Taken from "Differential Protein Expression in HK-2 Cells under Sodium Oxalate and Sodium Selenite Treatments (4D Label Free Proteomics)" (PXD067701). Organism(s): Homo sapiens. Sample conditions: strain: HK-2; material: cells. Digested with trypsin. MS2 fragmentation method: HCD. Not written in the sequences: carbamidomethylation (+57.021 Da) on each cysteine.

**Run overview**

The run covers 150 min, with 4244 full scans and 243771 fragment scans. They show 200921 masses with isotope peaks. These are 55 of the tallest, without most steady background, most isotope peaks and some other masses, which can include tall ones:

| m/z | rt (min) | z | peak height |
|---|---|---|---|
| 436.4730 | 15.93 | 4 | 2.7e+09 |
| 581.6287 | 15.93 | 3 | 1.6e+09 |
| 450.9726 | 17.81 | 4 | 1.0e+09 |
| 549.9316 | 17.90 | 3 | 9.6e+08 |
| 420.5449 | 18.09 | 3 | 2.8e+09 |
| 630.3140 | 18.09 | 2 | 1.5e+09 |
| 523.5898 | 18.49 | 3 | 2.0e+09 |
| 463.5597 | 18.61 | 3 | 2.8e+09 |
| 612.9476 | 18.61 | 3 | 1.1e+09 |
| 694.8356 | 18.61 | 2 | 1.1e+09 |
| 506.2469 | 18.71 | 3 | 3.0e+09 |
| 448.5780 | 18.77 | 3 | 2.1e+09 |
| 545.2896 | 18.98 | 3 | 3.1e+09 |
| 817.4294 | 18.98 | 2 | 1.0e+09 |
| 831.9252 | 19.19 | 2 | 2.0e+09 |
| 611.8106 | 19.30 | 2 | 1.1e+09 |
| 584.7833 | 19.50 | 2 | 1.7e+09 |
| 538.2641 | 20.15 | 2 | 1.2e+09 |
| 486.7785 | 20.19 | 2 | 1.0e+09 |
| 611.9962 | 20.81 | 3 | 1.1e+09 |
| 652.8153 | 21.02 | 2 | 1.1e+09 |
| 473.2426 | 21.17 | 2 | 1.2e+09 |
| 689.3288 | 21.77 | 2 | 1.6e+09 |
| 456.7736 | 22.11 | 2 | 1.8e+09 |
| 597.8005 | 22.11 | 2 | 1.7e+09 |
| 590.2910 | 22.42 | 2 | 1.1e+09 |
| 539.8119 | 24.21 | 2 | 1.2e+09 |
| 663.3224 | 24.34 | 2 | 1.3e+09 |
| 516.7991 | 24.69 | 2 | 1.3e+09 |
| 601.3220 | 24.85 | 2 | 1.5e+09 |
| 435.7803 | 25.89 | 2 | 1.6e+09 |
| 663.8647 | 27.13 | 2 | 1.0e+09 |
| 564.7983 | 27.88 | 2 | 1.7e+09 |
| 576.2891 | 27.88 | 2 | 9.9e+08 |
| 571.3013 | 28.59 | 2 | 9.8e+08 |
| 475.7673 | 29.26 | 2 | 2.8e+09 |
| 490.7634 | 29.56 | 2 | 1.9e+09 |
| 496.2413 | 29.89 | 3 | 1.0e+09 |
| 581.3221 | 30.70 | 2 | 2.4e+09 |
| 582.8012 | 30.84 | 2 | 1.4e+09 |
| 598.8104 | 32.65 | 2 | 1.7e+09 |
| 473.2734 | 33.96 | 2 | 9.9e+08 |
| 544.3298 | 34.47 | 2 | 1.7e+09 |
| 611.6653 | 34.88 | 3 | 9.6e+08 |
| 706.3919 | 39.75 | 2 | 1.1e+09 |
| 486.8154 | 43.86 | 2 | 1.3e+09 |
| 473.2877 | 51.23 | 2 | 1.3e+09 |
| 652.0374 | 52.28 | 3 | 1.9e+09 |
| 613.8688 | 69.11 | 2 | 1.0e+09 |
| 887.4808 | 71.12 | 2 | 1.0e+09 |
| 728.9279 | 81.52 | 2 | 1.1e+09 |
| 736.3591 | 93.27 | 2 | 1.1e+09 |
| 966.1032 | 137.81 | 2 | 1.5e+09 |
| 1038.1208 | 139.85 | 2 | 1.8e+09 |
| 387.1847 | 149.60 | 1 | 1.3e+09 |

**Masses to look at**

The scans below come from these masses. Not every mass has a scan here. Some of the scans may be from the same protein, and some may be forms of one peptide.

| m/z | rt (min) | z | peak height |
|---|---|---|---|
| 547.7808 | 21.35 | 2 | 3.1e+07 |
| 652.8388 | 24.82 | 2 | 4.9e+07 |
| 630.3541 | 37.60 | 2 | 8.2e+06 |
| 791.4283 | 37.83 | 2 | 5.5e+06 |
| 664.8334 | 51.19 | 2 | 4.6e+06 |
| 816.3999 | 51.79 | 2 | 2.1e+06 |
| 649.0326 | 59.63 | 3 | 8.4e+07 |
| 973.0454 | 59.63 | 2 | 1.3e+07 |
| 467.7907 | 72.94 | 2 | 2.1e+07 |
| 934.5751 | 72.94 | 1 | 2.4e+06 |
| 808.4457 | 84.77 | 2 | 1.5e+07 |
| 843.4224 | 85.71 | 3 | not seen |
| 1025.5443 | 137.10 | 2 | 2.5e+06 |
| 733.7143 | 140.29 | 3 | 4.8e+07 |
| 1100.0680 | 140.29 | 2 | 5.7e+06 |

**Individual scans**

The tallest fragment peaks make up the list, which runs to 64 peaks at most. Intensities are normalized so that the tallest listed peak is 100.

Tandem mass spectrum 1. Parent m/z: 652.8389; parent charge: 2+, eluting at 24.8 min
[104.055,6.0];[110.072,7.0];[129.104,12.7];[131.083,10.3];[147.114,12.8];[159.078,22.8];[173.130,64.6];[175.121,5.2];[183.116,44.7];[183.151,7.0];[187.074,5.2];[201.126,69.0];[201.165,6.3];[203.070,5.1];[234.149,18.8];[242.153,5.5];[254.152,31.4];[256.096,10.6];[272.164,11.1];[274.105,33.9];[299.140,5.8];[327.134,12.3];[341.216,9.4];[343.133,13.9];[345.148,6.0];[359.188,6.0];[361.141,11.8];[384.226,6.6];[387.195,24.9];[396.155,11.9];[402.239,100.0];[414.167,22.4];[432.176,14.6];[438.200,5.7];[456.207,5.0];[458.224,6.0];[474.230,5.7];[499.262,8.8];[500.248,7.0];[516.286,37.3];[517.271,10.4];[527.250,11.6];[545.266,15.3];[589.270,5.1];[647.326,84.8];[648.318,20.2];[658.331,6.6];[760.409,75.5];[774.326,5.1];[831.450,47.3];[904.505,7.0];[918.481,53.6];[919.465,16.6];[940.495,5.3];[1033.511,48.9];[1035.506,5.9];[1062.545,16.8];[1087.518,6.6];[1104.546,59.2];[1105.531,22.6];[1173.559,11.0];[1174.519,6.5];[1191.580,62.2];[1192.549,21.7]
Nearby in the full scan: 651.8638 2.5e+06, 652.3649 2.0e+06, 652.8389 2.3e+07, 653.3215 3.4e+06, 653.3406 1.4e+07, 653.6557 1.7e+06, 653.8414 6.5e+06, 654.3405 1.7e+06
Matched peaks: 147.11 y1, 234.15 y2, 402.24 y4, 516.29 y5, 647.33 y6, 760.41 y7, 831.45 y8, 918.48 y9, 1033.51 y10, 1104.55 y11, 1191.58 y12, 201.13 b2, 272.16 b3, 387.20 b4, 474.23 b5, 545.27 b6, 129.10 y1-H2O, 384.23 y4-H2O, 499.26 y5-NH3, 1087.52 y11-NH3, 1173.56 y12-H2O, 183.12 b2-H2O, 254.15 b3-H2O, 456.21 b5-H2O, 527.25 b6-H2O, 173.13 a2, 517.27 a6, 131.08 internal SA-CO, 159.08 internal SA, 187.07 internal AD, 203.07 internal DS, 256.10 internal SAD-H2O, 274.11 internal SAD, 345.15 internal ADSA, 361.14 internal SADS, 104.06 imm. M
Possible identities:
  ISADSAIMNPASK (confident, 99%)

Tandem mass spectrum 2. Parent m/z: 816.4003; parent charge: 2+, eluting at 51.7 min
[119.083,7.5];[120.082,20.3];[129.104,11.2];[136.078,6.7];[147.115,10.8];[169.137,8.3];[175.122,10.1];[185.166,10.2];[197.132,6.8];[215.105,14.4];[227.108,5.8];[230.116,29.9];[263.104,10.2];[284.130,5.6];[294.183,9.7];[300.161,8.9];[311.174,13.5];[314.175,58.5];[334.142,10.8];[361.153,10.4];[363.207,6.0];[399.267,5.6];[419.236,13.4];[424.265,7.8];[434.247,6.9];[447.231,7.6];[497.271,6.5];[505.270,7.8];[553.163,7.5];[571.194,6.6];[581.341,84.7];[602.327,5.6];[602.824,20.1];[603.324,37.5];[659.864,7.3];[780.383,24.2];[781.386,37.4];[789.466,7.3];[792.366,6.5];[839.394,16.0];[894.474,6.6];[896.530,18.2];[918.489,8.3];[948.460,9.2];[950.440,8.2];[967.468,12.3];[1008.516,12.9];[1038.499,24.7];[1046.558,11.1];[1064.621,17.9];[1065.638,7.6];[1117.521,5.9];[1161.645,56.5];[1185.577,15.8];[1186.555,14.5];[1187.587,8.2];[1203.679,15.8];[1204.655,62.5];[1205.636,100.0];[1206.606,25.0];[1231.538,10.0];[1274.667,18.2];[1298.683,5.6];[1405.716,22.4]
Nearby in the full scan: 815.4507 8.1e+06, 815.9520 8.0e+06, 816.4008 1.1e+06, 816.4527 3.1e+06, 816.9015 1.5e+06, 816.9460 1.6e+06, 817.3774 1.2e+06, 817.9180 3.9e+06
Matched peaks: 147.12 y1, 505.27 y5, 839.39 y8, 967.47 y9, 1038.50 y10, 1185.58 y11, 263.10 b2, 334.14 b3, 447.23 b4, 129.10 y1-H2O, 950.44 y9-NH3, 419.24 a4, 120.08 imm. F, 136.08 imm. Y
Possible identities:
  FN[Deamidated]ALFAQGNYSEAAK (fairly confident, 90%)

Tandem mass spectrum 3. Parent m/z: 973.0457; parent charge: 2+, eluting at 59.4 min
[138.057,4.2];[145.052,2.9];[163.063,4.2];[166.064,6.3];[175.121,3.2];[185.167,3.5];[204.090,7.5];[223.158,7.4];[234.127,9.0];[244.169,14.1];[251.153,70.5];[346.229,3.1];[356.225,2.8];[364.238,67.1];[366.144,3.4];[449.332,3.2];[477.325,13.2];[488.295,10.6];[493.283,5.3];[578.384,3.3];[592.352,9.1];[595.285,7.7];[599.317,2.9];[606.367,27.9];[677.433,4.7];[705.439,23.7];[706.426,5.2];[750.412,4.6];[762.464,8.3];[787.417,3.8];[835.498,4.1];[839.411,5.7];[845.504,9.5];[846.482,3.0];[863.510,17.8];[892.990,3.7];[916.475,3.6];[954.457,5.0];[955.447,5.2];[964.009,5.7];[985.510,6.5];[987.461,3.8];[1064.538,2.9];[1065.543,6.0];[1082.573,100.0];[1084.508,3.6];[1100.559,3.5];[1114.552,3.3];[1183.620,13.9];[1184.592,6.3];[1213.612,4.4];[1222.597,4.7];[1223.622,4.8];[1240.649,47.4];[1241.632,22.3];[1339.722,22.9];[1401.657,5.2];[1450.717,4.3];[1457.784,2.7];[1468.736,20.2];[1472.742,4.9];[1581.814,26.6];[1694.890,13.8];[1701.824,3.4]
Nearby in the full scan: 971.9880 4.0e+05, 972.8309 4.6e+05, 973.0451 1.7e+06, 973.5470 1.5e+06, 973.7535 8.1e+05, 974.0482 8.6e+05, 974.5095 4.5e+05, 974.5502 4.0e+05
Matched peaks: 244.17 y2, 488.30 y4, 787.42 y7, 985.51 y9, 1082.57 y10, 1183.62 y11, 1240.65 y12, 1339.72 y13, 1468.74 y14, 1581.81 y15, 1694.89 y16, 916.48 y17^2+, 251.15 b2, 364.24 b3, 477.33 b4, 606.37 b5, 705.44 b6, 762.46 b7, 863.51 b8, 1457.78 b14, 599.32 y5-NH3, 1064.54 y10-H2O, 1065.54 y10-NH3, 1223.62 y12-NH3, 1450.72 y14-H2O, 346.23 b3-H2O, 845.50 b8-H2O, 223.16 a2, 964.01 p-H2O^2+, 493.28 internal HIIE, 595.29 internal PPTGNQ
Possible identities:
  LHIIEVGTPPTGNQPFPK (confident, 99%)

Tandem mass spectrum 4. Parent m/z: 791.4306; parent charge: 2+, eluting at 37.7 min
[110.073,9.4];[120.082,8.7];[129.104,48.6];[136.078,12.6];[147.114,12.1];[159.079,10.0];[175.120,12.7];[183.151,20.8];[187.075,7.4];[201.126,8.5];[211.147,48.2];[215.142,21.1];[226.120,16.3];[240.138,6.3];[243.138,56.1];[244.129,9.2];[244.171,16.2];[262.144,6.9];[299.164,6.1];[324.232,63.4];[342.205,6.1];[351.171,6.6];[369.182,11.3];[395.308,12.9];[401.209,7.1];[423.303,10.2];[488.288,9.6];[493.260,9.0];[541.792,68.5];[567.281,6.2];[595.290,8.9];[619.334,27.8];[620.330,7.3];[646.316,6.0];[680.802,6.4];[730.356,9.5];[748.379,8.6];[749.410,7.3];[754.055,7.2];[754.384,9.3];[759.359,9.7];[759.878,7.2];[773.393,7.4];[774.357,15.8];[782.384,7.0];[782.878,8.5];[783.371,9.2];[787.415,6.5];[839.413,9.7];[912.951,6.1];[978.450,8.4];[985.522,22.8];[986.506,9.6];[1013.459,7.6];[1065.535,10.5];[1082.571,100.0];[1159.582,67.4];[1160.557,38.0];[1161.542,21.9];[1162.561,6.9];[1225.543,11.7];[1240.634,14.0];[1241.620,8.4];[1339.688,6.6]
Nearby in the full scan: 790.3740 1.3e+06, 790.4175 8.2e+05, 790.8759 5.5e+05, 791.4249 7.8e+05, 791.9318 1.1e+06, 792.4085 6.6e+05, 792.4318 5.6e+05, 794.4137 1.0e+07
Relative to scan 3, the neutral mass is about 363.23 Da lighter. Shared peaks include scan 3's y2, y4, y7, y9, y10 and y12. Moved by the same mass: scan 3's b5 to 243.14 (b2 here), b6 to 342.21 (b3 here).
Matched peaks: 147.11 y1, 244.17 y2, 488.29 y4, 787.42 y7, 985.52 y9, 493.26 y9^2+, 1082.57 y10, 541.79 y10^2+, 1240.63 y12, 1339.69 y13, 243.14 b2, 342.21 b3, 129.10 y1-H2O, 1065.54 y10-NH3, 215.14 a2, 595.29 internal PPTGNQ, 120.08 imm. F
Possible identities:
  IEVGTPPTGNQPFPK (confident, 99%)

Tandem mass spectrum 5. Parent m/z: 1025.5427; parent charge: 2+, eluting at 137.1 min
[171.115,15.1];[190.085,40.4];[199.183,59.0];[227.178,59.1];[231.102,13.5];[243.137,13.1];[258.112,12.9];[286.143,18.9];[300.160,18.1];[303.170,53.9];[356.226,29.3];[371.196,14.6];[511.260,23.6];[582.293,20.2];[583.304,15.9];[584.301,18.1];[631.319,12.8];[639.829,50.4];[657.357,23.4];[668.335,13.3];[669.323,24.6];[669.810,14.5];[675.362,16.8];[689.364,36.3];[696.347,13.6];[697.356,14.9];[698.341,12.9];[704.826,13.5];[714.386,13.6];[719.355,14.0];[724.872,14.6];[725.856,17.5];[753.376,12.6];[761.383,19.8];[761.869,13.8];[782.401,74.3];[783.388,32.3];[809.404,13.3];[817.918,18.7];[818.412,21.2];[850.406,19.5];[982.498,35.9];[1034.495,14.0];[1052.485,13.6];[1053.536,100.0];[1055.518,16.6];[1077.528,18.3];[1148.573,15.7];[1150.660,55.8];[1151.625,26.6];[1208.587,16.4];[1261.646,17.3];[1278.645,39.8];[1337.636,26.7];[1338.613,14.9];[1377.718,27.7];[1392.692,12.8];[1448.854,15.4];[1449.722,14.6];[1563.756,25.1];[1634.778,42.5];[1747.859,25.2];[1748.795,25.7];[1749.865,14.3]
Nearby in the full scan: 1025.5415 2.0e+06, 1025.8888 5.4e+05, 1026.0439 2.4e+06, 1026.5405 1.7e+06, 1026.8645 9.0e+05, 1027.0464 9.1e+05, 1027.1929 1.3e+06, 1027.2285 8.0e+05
Matched peaks: 190.09 y2, 303.17 y3, 227.18 b2, 356.23 b3, 714.39 b6, 982.50 b8, 1053.54 b9, 1278.65 b11, 639.83 b11^2+, 1377.72 b12, 689.36 b12^2+, 724.87 b13^2+, 782.40 b14^2+, 817.92 b15^2+, 286.14 y3-NH3, 583.30 b5-H2O, 631.32 b11-NH3^2+, 809.40 b15-NH3^2+, 199.18 a2, 171.12 internal VA, 243.14 internal LE, 258.11 internal ADA, 300.16 internal DAI, 371.20 internal ADAI, 511.26 internal PQVAD, 582.29 internal PQVADA
Possible identities:
  LLEMNLMHAPQVADAILGN (confident, 99%)

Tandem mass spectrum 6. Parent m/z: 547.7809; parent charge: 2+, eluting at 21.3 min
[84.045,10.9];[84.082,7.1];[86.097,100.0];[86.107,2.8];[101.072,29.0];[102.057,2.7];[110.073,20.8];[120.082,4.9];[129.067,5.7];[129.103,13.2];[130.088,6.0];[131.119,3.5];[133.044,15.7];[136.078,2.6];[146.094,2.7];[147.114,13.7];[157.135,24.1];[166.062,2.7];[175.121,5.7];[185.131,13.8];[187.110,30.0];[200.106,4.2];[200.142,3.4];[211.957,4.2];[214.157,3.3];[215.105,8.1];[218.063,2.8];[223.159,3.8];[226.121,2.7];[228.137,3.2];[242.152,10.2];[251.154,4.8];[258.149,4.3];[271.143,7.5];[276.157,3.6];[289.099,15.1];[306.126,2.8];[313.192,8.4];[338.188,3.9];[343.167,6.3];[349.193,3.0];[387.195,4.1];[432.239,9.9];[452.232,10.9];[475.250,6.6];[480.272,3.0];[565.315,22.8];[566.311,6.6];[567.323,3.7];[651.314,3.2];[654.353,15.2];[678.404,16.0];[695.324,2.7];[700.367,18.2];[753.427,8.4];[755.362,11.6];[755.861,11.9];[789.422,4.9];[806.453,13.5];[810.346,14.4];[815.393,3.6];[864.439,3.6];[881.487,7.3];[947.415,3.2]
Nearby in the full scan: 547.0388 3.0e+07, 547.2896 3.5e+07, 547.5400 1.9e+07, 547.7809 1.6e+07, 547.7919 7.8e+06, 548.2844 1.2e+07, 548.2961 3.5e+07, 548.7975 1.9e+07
Matched peaks: 175.12 y1, 338.19 y2, 452.23 y3, 565.32 y4, 678.40 y5, 806.45 y6, 129.07 b2, 289.10 b3, 101.07 a2, 84.05 imm. Q-NH3, 86.10 imm. L/I, 133.04 imm. C(cam), 136.08 imm. Y
Possible identities:
  AGCQIINYR (confident, 99%)

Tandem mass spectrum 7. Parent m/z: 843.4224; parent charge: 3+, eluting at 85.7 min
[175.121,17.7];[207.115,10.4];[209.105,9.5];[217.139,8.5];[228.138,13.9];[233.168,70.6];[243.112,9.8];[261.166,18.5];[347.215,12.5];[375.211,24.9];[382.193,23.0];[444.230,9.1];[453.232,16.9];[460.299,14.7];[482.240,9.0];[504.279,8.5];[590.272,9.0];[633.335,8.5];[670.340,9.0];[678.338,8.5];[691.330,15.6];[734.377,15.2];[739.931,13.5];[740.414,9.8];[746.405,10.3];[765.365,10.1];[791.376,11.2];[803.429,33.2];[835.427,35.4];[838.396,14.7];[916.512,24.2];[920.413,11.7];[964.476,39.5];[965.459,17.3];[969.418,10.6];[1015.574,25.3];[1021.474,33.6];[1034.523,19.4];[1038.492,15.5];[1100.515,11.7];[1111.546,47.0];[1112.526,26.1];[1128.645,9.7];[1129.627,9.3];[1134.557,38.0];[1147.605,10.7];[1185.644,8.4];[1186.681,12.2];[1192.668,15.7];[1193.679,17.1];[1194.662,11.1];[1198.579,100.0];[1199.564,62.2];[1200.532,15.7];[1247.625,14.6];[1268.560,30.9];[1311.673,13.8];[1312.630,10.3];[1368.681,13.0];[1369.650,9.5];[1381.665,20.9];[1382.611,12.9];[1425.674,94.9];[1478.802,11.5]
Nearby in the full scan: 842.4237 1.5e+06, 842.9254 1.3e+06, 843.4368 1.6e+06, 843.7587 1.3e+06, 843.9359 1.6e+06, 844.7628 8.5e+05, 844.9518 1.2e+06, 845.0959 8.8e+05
Matched peaks: 175.12 y1, 590.27 y4, 838.40 y6, 969.42 y7, 1268.56 y10, 1381.67 y11, 691.33 y11^2+, 382.19 b3, 453.23 b4, 678.34 b6, 482.24 b9^2+, 1034.52 b10, 1147.61 b11, 1038.49 b19^2+, 1199.56 y21-NH3^2+, 1111.55 b20-NH3^2+, 217.14 a2
Possible identities:
  LMHAPQVADAILGNQMFTHYDR (confident, 99%)

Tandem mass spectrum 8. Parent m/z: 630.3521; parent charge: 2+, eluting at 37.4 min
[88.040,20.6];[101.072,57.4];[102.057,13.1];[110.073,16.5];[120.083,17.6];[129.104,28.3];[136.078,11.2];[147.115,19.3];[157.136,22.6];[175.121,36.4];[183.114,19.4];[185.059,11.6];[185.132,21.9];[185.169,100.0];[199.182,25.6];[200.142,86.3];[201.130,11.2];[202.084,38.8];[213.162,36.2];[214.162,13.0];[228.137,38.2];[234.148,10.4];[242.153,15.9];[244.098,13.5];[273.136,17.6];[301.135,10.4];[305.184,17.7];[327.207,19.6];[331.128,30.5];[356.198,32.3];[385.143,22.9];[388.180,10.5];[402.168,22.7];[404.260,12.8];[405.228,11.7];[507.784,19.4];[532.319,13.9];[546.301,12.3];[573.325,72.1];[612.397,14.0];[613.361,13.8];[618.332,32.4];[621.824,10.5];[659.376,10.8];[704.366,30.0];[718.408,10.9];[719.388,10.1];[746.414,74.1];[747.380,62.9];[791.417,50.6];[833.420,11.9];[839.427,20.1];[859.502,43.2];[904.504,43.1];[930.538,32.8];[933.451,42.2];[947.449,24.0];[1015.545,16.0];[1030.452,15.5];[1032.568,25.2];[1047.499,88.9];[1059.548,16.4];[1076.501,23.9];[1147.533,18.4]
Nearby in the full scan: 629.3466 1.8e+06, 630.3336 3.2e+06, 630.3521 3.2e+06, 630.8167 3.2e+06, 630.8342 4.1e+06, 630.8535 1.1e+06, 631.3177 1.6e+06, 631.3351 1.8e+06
Matched peaks: 147.12 y1, 234.15 y2, 305.18 y3, 404.26 y4, 532.32 y5, 791.42 y7, 904.50 y8, 1032.57 y9, 573.33 y10^2+, 228.14 b2, 356.20 b3, 129.10 y1-H2O, 1015.55 y9-NH3, 507.78 y9-H2O^2+, 839.43 b7-NH3, 200.14 a2, 327.21 internal VQV, 101.07 imm. Q
Possible identities:
  NLQLCVQVASK (tentative, 50%)
  NLQICVQVASK (tentative, 50%)

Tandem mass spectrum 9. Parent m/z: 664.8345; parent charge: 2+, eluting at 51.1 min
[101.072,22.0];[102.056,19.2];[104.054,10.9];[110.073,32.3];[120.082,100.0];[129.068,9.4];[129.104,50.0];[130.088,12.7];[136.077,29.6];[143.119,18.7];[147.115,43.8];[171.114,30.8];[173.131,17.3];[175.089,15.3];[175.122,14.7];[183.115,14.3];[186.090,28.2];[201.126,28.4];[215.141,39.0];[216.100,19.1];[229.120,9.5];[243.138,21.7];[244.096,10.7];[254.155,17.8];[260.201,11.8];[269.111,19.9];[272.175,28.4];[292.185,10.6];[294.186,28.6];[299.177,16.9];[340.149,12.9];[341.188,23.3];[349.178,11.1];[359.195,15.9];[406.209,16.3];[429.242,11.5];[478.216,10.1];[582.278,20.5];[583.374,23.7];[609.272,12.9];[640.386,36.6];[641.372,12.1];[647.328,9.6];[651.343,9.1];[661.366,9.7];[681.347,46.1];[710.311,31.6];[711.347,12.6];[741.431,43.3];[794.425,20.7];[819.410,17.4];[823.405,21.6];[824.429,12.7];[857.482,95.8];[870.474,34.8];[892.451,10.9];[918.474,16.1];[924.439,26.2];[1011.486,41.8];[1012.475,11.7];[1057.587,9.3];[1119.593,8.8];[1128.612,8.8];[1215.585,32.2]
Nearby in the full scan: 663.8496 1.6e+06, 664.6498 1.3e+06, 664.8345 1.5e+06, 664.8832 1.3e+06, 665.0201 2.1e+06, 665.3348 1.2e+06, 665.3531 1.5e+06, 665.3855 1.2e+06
Matched peaks: 147.12 y1, 349.18 y3, 478.22 y4, 609.27 y5, 710.31 y6, 823.41 y7, 924.44 y8, 1011.49 y9, 1215.59 y11, 171.11 b2, 129.10 y1-H2O, 130.09 y1-NH3, 143.12 a2, 102.06 imm. E, 104.05 imm. M, 120.08 imm. F
Possible identities:
  IGFSTLTMESDK (confident, 99%)

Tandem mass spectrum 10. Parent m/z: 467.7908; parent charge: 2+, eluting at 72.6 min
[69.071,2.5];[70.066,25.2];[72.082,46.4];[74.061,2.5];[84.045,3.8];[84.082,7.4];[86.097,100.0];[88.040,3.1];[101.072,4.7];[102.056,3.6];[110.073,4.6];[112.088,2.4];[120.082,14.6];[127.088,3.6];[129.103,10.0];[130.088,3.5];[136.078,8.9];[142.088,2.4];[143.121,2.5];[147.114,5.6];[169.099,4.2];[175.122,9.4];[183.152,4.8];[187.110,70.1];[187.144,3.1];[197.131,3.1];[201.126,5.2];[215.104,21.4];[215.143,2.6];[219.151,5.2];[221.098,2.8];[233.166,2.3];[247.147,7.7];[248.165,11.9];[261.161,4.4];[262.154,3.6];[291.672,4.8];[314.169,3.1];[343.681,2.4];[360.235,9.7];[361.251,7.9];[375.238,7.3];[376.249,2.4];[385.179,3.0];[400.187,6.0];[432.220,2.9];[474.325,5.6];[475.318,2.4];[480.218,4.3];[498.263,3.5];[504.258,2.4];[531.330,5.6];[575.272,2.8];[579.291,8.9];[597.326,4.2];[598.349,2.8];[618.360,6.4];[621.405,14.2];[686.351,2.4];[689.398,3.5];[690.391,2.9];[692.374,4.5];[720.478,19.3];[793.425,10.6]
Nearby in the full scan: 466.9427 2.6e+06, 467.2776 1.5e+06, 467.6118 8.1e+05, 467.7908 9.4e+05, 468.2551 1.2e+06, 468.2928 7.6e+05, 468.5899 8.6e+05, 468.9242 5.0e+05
Matched peaks: 147.11 y1, 248.17 y2, 361.25 y3, 474.33 y4, 621.41 y5, 720.48 y6, 215.10 b2, 314.17 b3, 129.10 y1-H2O, 130.09 y1-NH3, 88.04 a1, 187.11 a2, 187.14 internal IT-CO, 197.13 internal IT-H2O, 215.14 internal IT, 219.15 internal VF-CO, 233.17 internal FL-CO, 247.15 internal VF, 261.16 internal FL, 360.24 internal VFL, 72.08 imm. V, 74.06 imm. T, 84.08 imm. K-NH3, 86.10 imm. L/I, 120.08 imm. F
Possible identities:
  DVVFLITK (confident, 99%)

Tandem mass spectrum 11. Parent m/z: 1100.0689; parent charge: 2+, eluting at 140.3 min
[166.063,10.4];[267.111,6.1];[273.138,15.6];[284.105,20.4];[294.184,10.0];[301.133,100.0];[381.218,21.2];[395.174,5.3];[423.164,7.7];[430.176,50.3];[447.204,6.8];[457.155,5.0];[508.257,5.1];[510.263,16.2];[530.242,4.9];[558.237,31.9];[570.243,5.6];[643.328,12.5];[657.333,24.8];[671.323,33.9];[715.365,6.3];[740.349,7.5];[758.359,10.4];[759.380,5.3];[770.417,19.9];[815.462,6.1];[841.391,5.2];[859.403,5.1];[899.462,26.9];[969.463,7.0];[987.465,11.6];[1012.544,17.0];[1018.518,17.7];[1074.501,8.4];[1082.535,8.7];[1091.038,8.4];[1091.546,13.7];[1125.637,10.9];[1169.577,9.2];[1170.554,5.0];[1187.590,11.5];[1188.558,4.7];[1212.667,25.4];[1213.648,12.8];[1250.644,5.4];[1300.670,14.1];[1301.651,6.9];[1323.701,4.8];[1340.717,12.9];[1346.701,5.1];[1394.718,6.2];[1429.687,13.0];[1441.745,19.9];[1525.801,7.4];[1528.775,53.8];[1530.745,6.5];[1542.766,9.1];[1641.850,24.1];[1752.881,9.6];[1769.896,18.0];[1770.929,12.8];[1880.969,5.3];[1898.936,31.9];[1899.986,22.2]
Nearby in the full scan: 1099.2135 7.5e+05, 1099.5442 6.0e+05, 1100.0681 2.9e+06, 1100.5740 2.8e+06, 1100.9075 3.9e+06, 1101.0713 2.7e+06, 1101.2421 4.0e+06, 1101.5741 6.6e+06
Matched peaks: 294.18 y2, 381.22 y3, 510.26 y4, 657.33 y5, 770.42 y6, 899.46 y7, 1012.54 y8, 1125.64 y9, 1212.67 y10, 1340.72 y11, 301.13 b2, 430.18 b3, 558.24 b4, 671.32 b5, 758.36 b6, 859.40 b7, 987.47 b8, 1074.50 b9, 1187.59 b10, 1300.67 b11, 715.37 b12^2+, 1323.70 y11-NH3, 1880.97 y16-H2O, 740.35 b6-H2O, 841.39 b7-H2O, 969.46 b8-H2O, 1169.58 b10-H2O, 1170.55 b10-NH3, 273.14 a2, 530.24 a4, 643.33 a5, 1091.55 p-NH3^2+, 267.11 internal HE, 395.17 internal HEQ, 508.26 internal HEQL
Possible identities:
  YHEQLSTQSLIELFESFK (confident, 99%)

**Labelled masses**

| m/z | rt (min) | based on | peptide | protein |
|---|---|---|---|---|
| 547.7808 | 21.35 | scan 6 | AGCQIINYR | CLTC |
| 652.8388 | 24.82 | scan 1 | ISADSAIMNPASK | CLTC |
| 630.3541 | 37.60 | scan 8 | NLQLCVQVASK (I or L uncertain) | CLTC (or a close relative) |
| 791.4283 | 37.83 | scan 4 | IEVGTPPTGNQPFPK | CLTC |
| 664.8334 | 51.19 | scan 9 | IGFSTLTMESDK | CLTC (or a close relative) |
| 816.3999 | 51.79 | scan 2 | FN[Deamidated]ALFAQGNYSEAAK | CLTC |
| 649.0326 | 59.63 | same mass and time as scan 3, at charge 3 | LHIIEVGTPPTGNQPFPK | CLTC |
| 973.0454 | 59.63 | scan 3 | LHIIEVGTPPTGNQPFPK | CLTC |
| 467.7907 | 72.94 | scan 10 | DVVFLITK | CLTC |
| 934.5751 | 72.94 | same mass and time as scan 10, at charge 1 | DVVFLITK | CLTC |
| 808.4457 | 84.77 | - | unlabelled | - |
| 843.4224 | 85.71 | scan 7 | LMHAPQVADAILGNQMFTHYDR | CLTC |
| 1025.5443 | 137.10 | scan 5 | LLEMNLMHAPQVADAILGN | CLTC |
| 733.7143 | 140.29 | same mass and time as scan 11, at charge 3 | YHEQLSTQSLIELFESFK | CLTC |
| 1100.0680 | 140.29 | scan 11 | YHEQLSTQSLIELFESFK | CLTC |

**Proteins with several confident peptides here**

- Scans 1, 2, 3, 4, 5, 6, 7, 8, 9, 10 and 11: 11 peptides of Clathrin heavy chain 1 (CLTC, Q00610). These scans cover residues 25-36, 66-78, 149-157, 228-245, 271-278, 368-382, 584-610 and 678-706 of its 1675 residues. 2 of the peptides could also come from a close relative.